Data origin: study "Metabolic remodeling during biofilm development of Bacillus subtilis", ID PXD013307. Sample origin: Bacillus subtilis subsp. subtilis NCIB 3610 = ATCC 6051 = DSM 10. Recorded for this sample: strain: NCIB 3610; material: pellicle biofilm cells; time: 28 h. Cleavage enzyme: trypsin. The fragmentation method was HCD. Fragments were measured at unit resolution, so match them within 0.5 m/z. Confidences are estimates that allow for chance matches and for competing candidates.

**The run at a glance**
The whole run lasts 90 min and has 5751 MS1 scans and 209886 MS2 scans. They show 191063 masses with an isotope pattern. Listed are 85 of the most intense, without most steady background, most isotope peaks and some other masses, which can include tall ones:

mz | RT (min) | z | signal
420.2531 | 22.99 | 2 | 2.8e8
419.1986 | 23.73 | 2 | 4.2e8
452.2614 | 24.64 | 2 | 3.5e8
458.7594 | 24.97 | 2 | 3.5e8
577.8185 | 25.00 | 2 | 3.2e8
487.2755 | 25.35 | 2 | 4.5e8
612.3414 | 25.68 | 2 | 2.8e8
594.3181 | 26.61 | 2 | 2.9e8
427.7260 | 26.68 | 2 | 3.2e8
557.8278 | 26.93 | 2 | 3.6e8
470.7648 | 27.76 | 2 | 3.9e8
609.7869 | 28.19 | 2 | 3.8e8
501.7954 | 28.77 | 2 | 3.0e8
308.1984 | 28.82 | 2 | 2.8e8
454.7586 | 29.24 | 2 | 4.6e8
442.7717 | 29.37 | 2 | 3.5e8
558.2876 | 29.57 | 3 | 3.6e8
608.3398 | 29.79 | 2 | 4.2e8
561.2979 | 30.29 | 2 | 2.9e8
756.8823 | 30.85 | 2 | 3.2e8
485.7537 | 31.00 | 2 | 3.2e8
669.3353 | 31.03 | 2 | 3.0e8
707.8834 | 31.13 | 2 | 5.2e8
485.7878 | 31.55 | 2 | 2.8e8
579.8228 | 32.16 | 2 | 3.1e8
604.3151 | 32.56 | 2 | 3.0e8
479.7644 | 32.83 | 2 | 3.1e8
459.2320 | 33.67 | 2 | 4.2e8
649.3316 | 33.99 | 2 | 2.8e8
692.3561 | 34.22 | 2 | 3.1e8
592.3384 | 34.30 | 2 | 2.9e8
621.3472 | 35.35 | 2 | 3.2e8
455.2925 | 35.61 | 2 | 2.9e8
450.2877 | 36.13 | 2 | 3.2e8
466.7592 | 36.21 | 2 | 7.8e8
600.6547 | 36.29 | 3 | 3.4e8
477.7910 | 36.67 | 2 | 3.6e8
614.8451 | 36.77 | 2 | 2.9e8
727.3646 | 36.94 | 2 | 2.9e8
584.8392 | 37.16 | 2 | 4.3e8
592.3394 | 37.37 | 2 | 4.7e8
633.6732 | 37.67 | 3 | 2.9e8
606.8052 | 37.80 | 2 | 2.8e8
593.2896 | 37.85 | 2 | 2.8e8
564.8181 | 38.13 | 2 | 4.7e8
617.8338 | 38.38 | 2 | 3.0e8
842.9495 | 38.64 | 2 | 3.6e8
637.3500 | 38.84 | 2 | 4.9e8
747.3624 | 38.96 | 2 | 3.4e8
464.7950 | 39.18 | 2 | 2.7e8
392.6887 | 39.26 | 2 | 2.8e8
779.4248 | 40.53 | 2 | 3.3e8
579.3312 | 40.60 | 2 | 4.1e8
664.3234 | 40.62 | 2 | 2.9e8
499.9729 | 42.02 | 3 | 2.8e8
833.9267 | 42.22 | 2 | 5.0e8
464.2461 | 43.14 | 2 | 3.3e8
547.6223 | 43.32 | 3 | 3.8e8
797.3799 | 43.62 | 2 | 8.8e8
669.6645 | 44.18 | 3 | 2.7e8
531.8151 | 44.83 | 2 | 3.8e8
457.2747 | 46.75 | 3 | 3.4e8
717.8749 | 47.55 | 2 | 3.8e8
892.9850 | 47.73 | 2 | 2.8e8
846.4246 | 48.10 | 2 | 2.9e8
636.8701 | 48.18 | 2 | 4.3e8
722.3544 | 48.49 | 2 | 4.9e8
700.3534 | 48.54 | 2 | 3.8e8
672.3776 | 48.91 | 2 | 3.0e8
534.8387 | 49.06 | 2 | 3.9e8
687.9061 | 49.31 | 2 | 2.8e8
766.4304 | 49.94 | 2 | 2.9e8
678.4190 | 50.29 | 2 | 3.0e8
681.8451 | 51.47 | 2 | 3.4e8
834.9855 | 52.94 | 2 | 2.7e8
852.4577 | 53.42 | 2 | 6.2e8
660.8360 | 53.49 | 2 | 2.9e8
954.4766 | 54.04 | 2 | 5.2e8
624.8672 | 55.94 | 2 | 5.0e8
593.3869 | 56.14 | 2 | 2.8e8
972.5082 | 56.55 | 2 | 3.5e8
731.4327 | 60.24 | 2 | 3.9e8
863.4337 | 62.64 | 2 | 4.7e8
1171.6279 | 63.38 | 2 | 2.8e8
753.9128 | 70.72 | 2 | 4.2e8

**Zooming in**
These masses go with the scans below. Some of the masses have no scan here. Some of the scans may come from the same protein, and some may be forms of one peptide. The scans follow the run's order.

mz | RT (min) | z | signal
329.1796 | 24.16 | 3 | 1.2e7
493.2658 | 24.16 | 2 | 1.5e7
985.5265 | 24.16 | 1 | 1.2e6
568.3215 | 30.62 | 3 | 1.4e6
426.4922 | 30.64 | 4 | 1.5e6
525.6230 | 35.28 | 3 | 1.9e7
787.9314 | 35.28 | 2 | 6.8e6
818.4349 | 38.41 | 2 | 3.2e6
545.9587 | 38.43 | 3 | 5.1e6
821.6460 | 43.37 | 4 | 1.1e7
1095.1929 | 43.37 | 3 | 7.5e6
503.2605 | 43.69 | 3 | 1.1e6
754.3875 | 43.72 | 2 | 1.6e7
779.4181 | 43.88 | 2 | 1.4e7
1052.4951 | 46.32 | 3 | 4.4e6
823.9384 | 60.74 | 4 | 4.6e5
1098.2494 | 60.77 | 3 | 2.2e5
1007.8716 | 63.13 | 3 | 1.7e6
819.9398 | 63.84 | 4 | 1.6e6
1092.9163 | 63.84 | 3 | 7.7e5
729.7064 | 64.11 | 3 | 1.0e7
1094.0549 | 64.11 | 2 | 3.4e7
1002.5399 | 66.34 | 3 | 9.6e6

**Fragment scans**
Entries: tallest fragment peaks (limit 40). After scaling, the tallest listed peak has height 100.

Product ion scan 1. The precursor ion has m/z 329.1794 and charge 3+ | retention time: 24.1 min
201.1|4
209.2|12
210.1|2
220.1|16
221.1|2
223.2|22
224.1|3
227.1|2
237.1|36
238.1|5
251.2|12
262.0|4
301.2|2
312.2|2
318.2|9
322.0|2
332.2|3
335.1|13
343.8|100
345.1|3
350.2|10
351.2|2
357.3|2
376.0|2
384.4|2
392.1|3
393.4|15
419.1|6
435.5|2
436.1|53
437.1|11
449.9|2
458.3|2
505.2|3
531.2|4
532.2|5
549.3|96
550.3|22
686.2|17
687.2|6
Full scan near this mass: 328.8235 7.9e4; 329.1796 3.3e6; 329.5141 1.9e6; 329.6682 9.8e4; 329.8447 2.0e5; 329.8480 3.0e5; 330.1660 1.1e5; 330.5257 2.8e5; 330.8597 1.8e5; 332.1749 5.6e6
Peptide matches: {"SLVHITC(+57.02)R": 0.99}
Fragment matches: 343.8 is y5^2+; 549.3 is y4; 436.1 is y3; 686.2 is y5; 393.4 is y6^2+; 335.1 is y2; 687.2 is y5 iso1; 531.2 is y4-18; 201.1 is b2; 449.9 is y7^2+

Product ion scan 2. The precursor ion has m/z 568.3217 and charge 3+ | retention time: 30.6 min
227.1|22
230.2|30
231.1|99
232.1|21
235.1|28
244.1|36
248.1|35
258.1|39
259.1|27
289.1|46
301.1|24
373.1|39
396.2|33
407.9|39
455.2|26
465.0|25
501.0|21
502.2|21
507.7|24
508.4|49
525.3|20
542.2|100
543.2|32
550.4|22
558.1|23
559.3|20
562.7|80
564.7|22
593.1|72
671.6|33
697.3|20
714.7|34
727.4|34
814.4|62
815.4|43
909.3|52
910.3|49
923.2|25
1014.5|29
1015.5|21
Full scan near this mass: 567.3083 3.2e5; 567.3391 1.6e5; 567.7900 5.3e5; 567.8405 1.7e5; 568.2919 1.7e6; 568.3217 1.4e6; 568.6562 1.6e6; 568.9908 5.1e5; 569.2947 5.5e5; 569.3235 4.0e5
Peptide matches: {"QFNEGLSLSGKPLGKK": 0.90}
Fragment matches: 542.2 is y5; 593.1 is y12^2+; 814.4 is y8; 407.9 is y8^2+; 248.1 is a2; 727.4 is y7; 714.7 is y14^2+ or b14^2+; 543.2 is y5 iso1; 1014.5 is y10; 455.2 is y9-18^2+; 507.7 is y10^2+; 558.1 is b5-18; 564.7 is y11^2+; 1015.5 is y10 iso1; 502.2 is b4-17; 501.0 is b4-18; 525.3 is y5-17

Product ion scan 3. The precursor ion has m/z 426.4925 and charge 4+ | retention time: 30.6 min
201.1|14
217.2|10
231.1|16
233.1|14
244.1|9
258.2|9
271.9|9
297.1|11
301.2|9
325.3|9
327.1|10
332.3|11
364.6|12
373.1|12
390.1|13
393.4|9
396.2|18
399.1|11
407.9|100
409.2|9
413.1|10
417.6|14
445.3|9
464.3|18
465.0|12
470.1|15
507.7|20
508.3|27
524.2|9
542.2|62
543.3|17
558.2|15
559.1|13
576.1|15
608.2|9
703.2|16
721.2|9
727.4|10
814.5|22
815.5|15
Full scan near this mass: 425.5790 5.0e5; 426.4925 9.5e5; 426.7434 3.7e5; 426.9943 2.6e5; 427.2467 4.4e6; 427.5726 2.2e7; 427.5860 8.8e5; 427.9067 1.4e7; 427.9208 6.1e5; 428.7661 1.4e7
The same neutral mass as scan 2, at another charge and at about the same time. Shared peaks include that scan's y5, y7, y8 and y8^2+.
Peptide matches: {"QFNEGLSLSGKPLGKK": 0.99}
Fragment matches: 407.9 is y8^2+; 542.2 is y5; 814.5 is y8; 464.3 is y9^2+; 543.3 is y5 iso1; 815.5 is y8 iso1; 576.1 is b5; 558.2 is b5-18; 390.1 is b3; 373.1 is b3-17; 332.3 is y3; 727.4 is y7; 524.2 is y5-18; 258.2 is y2-17 or b2-18; 271.9 is y5^2+; 445.3 is y4

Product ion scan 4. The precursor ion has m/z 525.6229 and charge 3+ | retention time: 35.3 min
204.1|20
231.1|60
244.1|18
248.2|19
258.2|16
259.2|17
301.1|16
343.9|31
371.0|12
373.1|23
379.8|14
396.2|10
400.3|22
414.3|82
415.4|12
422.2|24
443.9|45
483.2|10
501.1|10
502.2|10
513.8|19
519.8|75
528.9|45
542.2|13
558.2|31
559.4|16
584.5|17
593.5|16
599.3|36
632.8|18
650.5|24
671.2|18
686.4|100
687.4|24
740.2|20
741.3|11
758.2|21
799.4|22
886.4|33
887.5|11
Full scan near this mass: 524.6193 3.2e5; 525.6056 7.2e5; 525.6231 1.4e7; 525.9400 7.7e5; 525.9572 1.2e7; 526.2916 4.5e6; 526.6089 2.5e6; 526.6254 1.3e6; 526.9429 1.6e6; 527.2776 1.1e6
Relative to scan 3, the neutral mass is about 128.09 Da lighter. Shifted by that mass, divided by the ion's charge: that scan's y3 to 204.1 (y2 here), y5 to 414.3 (y4 here), y7 to 599.3 (y6 here), y8^2+ to 343.9 (y7^2+ here), y9^2+ to 400.3 (y8^2+ here).
Peptide matches: {"QFNEGLSLSGKPLGK": 0.99}
Fragment matches: 686.4 is y7 or b13^2+; 414.3 is y4; 519.8 is prec-18^3+; 528.9 is y11^2+; 443.9 is y9^2+; 599.3 is y6; 886.4 is y9; 343.9 is y7^2+; 558.2 is b5-18; 650.5 is y13^2+; 373.1 is b3-17; 400.3 is y8^2+; 799.4 is y8; 204.1 is y2; 671.2 is b6-18; 584.5 is y12-18^2+; 593.5 is y12^2+; 379.8 is b7-18^2+; 542.2 is y5; 415.4 is y4 iso1; 887.5 is y9 iso1; 396.2 is y4-18 or y12^3+; 483.2 is y14^3+; 501.1 is b4-18

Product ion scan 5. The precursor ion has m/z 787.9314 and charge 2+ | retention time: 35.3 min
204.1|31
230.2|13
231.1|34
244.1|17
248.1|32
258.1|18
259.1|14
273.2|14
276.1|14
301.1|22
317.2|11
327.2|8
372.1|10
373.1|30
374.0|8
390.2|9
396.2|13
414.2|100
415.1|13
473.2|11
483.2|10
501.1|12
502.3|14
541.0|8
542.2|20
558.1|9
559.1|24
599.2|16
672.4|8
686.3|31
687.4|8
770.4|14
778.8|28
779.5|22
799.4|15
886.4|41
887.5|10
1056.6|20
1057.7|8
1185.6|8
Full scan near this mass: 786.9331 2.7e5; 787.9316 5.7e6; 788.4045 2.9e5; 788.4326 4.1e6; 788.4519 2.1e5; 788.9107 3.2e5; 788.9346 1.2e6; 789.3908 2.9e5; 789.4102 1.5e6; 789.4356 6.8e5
The same neutral mass as scan 4, in a different charge state and at about the same time. The peaks in common include that scan's y2, y4, y5, y6, y8 and y9.
Peptide matches: {"QFNEGLSLSGKPLGK": 0.99}
Fragment matches: 414.2 is y4; 886.4 is y9; 248.1 is a2; 204.1 is y2; 686.3 is y7; 373.1 is b3-17; 778.8 is prec-18^2+; 559.1 is b5-17; 542.2 is y5; 1056.6 is y11; 258.1 is b2-18; 599.2 is y6; 799.4 is y8; 276.1 is b2; 396.2 is y4-18; 415.1 is y4 iso1; 501.1 is b4-18; 317.2 is y3; 372.1 is b3-18; 887.5 is y9 iso1; 390.2 is b3; 558.1 is b5-18; 1057.7 is y11 iso1; 687.4 is y7 iso1; 1185.6 is y12; 374.0 is b3-17 iso1

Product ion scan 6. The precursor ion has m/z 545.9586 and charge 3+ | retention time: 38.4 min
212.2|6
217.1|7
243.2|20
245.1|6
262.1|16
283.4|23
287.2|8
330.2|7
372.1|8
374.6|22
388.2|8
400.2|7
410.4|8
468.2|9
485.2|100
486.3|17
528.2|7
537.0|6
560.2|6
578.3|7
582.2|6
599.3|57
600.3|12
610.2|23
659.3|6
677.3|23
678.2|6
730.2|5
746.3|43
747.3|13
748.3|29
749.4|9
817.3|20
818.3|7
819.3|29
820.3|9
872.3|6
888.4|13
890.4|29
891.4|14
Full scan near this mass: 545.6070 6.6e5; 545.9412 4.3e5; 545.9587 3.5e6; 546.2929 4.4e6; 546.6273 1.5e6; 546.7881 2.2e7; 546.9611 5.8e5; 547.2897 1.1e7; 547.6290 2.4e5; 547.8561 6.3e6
Peptide matches: {"KTNFSVAAAFNPNVR": 0.99}
Fragment matches: 485.2 is y4; 599.3 is y5; 746.3 is y6; 819.3 is b8; 890.4 is b9; 748.3 is b7; 677.3 is b6; 374.6 is b7^2+; 817.3 is y7; 243.2 is y4^2+; 486.3 is y4 iso1; 891.4 is b9 iso1; 888.4 is y8; 747.3 is y6 iso1; 600.3 is y5 iso1; 820.3 is b8 iso1; 468.2 is y4-17; 749.4 is b7 iso1; 410.4 is b8^2+; 388.2 is y3; 578.3 is b5; 818.3 is y7 iso1; 872.3 is b9-18; 560.2 is b5-18; 582.2 is y5-17; 678.2 is b6 iso1; 659.3 is b6-18; 730.2 is b7-18

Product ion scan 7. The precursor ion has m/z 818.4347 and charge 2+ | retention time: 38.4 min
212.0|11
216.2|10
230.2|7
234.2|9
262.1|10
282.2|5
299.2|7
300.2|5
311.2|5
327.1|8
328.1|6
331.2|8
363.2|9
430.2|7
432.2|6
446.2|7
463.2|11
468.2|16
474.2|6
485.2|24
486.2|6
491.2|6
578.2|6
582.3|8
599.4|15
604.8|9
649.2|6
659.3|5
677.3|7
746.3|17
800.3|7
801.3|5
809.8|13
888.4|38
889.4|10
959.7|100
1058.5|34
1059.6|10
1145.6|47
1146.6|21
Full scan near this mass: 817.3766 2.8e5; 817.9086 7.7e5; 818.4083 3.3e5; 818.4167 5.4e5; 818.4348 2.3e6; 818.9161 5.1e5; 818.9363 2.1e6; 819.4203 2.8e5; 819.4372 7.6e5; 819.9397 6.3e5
Same neutral mass as scan 6, in a different charge state and at about the same time. Recurring here: scan 6's b5, b6, y4, y5, y6 and y8.
Peptide matches: {"KTNFSVAAAFNPNVR": 0.99}
Fragment matches: 959.7 is y9; 1145.6 is y11; 888.4 is y8; 1058.5 is y10; 485.2 is y4; 1146.6 is y11 iso1; 746.3 is y6; 468.2 is y4-17; 599.4 is y5; 212.0 is b2-18; 463.2 is a4; 889.4 is y8 iso1; 1059.6 is y10 iso1; 327.1 is b3-17; 582.3 is y5-17; 677.3 is b6; 800.3 is y7-17; 230.2 is b2; 486.2 is y4 iso1; 491.2 is b4; 474.2 is b4-17; 578.2 is b5; 649.2 is a6; 659.3 is b6-18

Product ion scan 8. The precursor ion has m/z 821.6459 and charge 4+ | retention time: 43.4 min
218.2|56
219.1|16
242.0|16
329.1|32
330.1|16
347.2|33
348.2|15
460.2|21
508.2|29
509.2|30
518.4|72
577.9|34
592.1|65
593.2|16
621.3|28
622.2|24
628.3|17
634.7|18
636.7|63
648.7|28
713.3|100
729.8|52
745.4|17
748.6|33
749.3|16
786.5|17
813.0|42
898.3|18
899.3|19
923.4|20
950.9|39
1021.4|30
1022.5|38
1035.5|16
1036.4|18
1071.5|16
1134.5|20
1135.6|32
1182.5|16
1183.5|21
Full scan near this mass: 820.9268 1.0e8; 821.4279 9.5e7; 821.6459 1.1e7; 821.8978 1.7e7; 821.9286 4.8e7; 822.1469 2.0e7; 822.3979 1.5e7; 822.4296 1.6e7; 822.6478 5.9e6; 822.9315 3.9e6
Peptide matches: {"KIDC(+57.02)GADYFVSQPVYSEQQLVDIHNETK": 0.60}
Fragment matches: 950.9 is y16^2+; 329.1 is a3; 923.4 is b8; 628.3 is y5; 1035.5 is b18-18^2+; 242.0 is b2

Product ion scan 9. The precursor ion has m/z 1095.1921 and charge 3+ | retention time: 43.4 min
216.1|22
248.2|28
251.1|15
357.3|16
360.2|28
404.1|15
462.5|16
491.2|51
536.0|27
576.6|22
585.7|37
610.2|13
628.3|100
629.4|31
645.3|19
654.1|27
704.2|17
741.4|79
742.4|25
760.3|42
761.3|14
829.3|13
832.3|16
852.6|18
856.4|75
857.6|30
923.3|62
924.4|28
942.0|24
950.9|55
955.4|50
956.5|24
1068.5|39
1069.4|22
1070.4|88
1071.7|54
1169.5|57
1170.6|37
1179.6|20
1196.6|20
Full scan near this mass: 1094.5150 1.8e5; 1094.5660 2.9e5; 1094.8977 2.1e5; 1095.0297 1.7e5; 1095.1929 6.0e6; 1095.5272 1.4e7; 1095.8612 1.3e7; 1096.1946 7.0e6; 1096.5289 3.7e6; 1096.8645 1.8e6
Peptide matches: {"KIDC(+57.02)GADYFVSQPVYSEQQLVDIHNETK": 0.99}
Fragment matches: 628.3 is y5; 1070.4 is b9; 741.4 is y6; 856.4 is y7; 923.3 is b8; 1169.5 is b10; 950.9 is y16^2+; 491.2 is y4; 955.4 is y8; 760.3 is b7; 1068.5 is y9; 1170.6 is b10 iso1; 585.7 is b10^2+; 629.4 is y5 iso1; 857.6 is y7 iso1; 360.2 is y3-17; 248.2 is y2; 924.4 is b8 iso1; 536.0 is b9^2+; 742.4 is y6 iso1; 956.5 is y8 iso1; 1069.4 is y9 iso1; 1179.6 is y10-17; 1196.6 is y10; 645.3 is b6; 852.6 is y14^2+; 462.5 is b8^2+; 357.3 is b3; 761.3 is b7 iso1; 610.2 is y5-18

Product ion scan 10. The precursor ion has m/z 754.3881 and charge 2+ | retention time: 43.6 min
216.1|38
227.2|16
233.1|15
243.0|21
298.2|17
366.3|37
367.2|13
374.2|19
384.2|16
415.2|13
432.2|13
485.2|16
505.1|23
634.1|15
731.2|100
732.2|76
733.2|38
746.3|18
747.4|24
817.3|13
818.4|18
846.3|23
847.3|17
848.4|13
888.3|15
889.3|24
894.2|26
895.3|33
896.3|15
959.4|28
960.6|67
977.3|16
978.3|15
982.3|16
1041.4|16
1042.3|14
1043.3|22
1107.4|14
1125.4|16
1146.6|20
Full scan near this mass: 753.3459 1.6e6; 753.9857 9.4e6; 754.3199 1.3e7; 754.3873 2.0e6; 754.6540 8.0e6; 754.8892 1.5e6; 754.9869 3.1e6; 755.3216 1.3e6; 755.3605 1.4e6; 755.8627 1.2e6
Relative to scan 6, this peptide measures about 128.09 Da lighter. Recurring here: scan 6's y4, y6, y7 and y8.
Peptide matches: {"TNFSVAAAFNPNVR": 0.90}
Fragment matches: 216.1 is b2; 959.4 is y9; 746.3 is y6; 485.2 is y4; 1041.4 is y10-17; 888.3 is y8; 432.2 is b4-18; 817.3 is y7

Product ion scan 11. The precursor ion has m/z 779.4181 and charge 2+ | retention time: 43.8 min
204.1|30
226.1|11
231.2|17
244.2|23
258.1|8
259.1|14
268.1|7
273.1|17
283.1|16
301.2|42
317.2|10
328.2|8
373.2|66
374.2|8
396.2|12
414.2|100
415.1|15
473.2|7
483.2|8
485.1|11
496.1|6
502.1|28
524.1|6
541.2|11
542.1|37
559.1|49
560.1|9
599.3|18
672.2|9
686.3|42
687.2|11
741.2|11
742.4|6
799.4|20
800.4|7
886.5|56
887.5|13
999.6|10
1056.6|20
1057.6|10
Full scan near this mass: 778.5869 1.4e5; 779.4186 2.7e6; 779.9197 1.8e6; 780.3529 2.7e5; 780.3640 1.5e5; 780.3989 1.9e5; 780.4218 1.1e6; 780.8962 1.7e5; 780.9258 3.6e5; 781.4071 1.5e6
Against scan 4, this peptide measures about 17.03 Da lighter. Recurring here: scan 4's y2, y4, y6, y8 and y9.
Peptide matches: {"(-17.03)-QFNEGLSLSGKPLGK": 0.99}
Fragment matches: 414.2 is y4; 373.2 is b3; 886.5 is y9; 559.1 is b5; 686.3 is y7; 542.1 is b5-17; 204.1 is y2; 502.1 is b4; 1056.6 is y11; 799.4 is y8; 599.3 is y6; 231.2 is a2; 415.1 is y4 iso1; 259.1 is b2; 887.5 is y9 iso1; 396.2 is y4-18; 485.1 is b4-17; 741.2 is b7-18; 541.2 is b5-18; 687.2 is y7 iso1; 317.2 is y3; 999.6 is y10; 1057.6 is y11 iso1; 672.2 is b6; 560.1 is b5 iso1; 374.2 is b3 iso1; 800.4 is y8 iso1; 742.4 is b7-18 iso1

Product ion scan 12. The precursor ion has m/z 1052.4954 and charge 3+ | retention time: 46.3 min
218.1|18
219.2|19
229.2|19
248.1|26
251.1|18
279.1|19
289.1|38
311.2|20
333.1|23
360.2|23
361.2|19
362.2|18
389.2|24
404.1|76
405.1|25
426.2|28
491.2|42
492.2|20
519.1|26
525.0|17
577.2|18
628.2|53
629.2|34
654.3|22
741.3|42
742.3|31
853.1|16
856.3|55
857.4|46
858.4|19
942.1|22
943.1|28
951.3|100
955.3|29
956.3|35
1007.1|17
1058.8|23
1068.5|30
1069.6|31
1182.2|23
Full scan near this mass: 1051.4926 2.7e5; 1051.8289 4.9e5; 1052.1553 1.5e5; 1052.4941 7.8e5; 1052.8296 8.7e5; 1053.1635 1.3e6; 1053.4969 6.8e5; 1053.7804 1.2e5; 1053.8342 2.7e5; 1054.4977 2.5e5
Relative to scan 9, the neutral mass is about 128.09 Da lighter. Recurring here: that scan's y2, y4, y5, y6, y7, y8 and y9. Moved by the same mass: scan 9's b3 to 229.2 (b2 here).
Peptide matches: {"IDC(+57.02)GADYFVSQPVYSEQQLVDIHNETK": 0.90}
Fragment matches: 856.3 is y7; 628.2 is y5; 741.3 is y6; 491.2 is y4; 1068.5 is y9; 955.3 is y8; 248.1 is y2; 389.2 is b3; 360.2 is y3-17; 229.2 is b2

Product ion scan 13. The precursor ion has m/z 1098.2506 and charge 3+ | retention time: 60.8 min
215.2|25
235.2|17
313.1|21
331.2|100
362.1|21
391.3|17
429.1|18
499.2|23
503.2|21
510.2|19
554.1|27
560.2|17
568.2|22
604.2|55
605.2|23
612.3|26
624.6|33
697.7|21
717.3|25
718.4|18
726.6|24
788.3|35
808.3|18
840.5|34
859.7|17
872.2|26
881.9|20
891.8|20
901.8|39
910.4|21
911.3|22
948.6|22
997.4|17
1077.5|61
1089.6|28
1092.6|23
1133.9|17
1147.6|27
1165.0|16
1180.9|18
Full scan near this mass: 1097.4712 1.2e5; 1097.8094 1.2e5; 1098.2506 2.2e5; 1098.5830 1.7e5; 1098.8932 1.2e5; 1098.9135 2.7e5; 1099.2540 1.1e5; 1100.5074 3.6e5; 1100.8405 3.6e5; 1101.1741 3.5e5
Peptide matches: {"DRNIIGLQSHLM(+15.99)GLDTLGLNDVLAITGDPSK": 0.99}
Fragment matches: 331.2 is y3; 604.2 is y6; 788.3 is y8; 840.5 is b15^2+; 624.6 is b11^2+; 1089.6 is b20^2+; 1147.6 is b21^2+; 612.3 is b5; 717.3 is y7; 726.6 is b13^2+; 499.2 is b4; 605.2 is y6 iso1; 568.2 is b10^2+; 697.7 is b12^2+; 910.4 is b8; 503.2 is y5; 313.1 is y3-18; 881.9 is b16-18^2+; 429.1 is y4-17; 859.7 is b24^3+; 997.4 is b9

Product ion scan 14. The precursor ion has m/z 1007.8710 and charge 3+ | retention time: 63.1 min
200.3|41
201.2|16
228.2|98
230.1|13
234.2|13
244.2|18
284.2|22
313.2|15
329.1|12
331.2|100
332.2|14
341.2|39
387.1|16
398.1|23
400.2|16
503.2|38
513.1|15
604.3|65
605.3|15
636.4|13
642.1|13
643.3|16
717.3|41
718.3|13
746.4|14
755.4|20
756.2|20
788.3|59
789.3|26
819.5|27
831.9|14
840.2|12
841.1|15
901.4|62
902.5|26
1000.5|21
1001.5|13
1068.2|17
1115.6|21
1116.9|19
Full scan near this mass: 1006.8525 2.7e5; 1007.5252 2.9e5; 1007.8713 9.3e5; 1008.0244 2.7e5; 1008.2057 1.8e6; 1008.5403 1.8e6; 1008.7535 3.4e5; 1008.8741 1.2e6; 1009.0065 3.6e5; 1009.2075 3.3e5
Relative to scan 13, the neutral mass is about 271.14 Da lighter. The peaks in common include scan 13's y3, y5, y6, y7 and y8. Shifted by that mass: that scan's b4 to 228.2 (b2 here), b5 to 341.2 (b3 here).
Peptide matches: {"NIIGLQSHLM(+15.99)GLDTLGLNDVLAITGDPSK": 0.99}
Fragment matches: 331.2 is y3; 228.2 is b2; 604.3 is y6; 901.4 is y9; 788.3 is y8; 717.3 is y7; 341.2 is b3; 503.2 is y5; 789.3 is y8 iso1; 902.5 is y9 iso1; 398.1 is b4; 1000.5 is y10; 1115.6 is y11; 755.4 is b14^2+; 605.3 is y6 iso1; 313.2 is a3 or y3-18; 746.4 is b14-18^2+; 718.3 is y7 iso1; 234.2 is y2; 1001.5 is y10 iso1

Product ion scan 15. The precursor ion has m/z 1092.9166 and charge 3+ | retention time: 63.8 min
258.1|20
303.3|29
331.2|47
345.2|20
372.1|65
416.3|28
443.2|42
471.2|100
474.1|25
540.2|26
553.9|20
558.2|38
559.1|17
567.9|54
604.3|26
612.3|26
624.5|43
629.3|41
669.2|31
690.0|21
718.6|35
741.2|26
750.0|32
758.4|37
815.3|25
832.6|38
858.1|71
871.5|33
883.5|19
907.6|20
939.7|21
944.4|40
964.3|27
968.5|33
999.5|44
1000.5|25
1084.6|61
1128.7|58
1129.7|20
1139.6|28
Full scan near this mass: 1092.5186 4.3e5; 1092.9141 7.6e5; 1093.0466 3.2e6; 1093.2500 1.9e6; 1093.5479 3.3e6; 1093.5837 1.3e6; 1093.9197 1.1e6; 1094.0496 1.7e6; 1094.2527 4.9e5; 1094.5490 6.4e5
Against scan 13, the neutral mass is about 16.00 Da lighter. The peaks in common include scan 13's b5, b10^2+, b11^2+, y3 and y6. Shifted by that mass, divided by the ion's charge: that scan's b12^2+ to 690.0, b13^2+ to 718.6.
Peptide matches: {"DRNIIGLQSHLMGLDTLGLNDVLAITGDPSK": 0.90}
Fragment matches: 567.9 is b10^2+; 331.2 is y3; 624.5 is b11^2+; 832.6 is b15^2+ or y24^3+; 718.6 is b13^2+; 968.5 is b18^2+; 669.2 is b6; 604.3 is y6; 612.3 is b5; 690.0 is b12^2+; 939.7 is b17^2+

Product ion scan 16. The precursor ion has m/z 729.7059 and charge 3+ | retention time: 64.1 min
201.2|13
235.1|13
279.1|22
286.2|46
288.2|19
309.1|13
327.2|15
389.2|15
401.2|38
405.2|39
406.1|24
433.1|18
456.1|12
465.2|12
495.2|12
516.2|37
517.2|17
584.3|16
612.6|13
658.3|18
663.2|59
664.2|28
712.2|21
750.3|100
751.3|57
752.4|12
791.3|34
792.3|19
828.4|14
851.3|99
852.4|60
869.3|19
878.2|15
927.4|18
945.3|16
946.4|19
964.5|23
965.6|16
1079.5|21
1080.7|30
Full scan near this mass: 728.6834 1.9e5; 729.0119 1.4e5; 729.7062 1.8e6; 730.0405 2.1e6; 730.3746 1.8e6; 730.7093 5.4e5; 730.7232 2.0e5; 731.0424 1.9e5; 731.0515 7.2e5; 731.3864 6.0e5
Peptide matches: {"IGDFPGATSVYDLTSFDLIR": 0.99}
Fragment matches: 750.3 is y6; 851.3 is y7; 852.4 is y7 iso1; 663.2 is y5; 751.3 is y6 iso1; 286.2 is b3; 401.2 is y3; 516.2 is y4; 664.2 is y5 iso1; 964.5 is y8; 1079.5 is y9; 288.2 is y2; 658.3 is b7; 927.4 is b10-18; 433.1 is b4; 517.2 is y4 iso1; 965.6 is y8 iso1; 945.3 is b10; 878.2 is y16^2+; 828.4 is b9-18; 612.6 is b12^2+ or y10-18^2+; 201.2 is y3^2+

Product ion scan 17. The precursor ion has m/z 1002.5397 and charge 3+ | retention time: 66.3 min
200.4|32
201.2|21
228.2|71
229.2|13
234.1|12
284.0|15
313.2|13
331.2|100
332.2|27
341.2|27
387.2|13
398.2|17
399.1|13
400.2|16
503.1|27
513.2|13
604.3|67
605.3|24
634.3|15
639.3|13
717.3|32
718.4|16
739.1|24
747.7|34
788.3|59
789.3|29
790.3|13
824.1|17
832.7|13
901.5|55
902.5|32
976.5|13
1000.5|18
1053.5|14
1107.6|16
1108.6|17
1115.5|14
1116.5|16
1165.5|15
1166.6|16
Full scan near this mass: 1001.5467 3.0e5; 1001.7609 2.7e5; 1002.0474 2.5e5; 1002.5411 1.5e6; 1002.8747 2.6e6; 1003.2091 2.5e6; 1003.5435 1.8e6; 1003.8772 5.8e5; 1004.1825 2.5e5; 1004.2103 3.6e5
Against scan 14, this peptide measures about 15.99 Da lighter. Shared peaks include scan 14's y3, y5, y6, y7, y8, y9, y10 and y11. Moved by the same mass, divided by the ion's charge: that scan's b14^2+ to 747.7.
Peptide matches: {"NIIGLQSHLMGLDTLGLNDVLAITGDPSK": 0.99}
Fragment matches: 331.2 is y3; 228.2 is b2; 604.3 is y6; 788.3 is y8; 901.5 is y9; 747.7 is b14^2+; 902.5 is y9 iso1; 717.3 is y7; 789.3 is y8 iso1; 341.2 is b3; 503.1 is y5; 605.3 is y6 iso1; 1000.5 is y10; 398.2 is b4; 1107.6 is b10; 718.4 is y7 iso1; 1115.5 is y11; 1053.5 is b20^2+; 313.2 is a3 or y3-18; 639.3 is b6; 976.5 is b9; 832.7 is b16^2+ or y24^3+; 234.1 is y2

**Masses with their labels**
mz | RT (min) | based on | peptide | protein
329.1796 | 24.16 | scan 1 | SLVHITC(+57.02)R | yitJ
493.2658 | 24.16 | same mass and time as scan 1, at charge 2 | SLVHITC(+57.02)R | yitJ
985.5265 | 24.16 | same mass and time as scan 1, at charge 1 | SLVHITC(+57.02)R | yitJ
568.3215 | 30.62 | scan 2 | QFNEGLSLSGKPLGKK | yitJ
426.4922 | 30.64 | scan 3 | QFNEGLSLSGKPLGKK | yitJ
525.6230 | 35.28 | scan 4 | QFNEGLSLSGKPLGK | yitJ
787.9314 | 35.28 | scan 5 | QFNEGLSLSGKPLGK | yitJ
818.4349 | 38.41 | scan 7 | KTNFSVAAAFNPNVR | yitJ
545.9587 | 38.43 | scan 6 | KTNFSVAAAFNPNVR | yitJ
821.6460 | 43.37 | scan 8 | KIDC(+57.02)GADYFVSQPVYSEQQLVDIHNETK (uncertain) | yitJ, if the peptide is right
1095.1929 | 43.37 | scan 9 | KIDC(+57.02)GADYFVSQPVYSEQQLVDIHNETK | yitJ
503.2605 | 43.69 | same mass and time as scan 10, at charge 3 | TNFSVAAAFNPNVR | yitJ
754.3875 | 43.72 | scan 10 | TNFSVAAAFNPNVR | yitJ
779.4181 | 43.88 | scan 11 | (-17.03)-QFNEGLSLSGKPLGK | yitJ
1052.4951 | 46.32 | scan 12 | IDC(+57.02)GADYFVSQPVYSEQQLVDIHNETK | yitJ
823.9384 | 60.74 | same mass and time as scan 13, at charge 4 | DRNIIGLQSHLM(+15.99)GLDTLGLNDVLAITGDPSK | yitJ
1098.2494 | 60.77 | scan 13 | DRNIIGLQSHLM(+15.99)GLDTLGLNDVLAITGDPSK | yitJ
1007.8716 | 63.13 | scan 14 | NIIGLQSHLM(+15.99)GLDTLGLNDVLAITGDPSK | yitJ
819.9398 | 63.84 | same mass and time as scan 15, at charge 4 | DRNIIGLQSHLMGLDTLGLNDVLAITGDPSK | yitJ
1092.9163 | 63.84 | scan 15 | DRNIIGLQSHLMGLDTLGLNDVLAITGDPSK | yitJ
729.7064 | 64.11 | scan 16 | IGDFPGATSVYDLTSFDLIR | yitJ
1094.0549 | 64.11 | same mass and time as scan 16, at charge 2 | IGDFPGATSVYDLTSFDLIR | yitJ
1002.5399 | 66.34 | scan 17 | NIIGLQSHLMGLDTLGLNDVLAITGDPSK | yitJ

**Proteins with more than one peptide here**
- Scans 1, 2, 3, 4, 5, 6, 7, 9, 10, 11, 12, 13, 14, 15, 16 and 17: 10 peptides of Bifunctional homocysteine S-methyltransferase/5,10-methylenetetrahydrofolate reductase (yitJ, O06745). These scans cover residues 379-437, 441-470 and 482-509 of its 612 residues. Scan 8 may belong here too.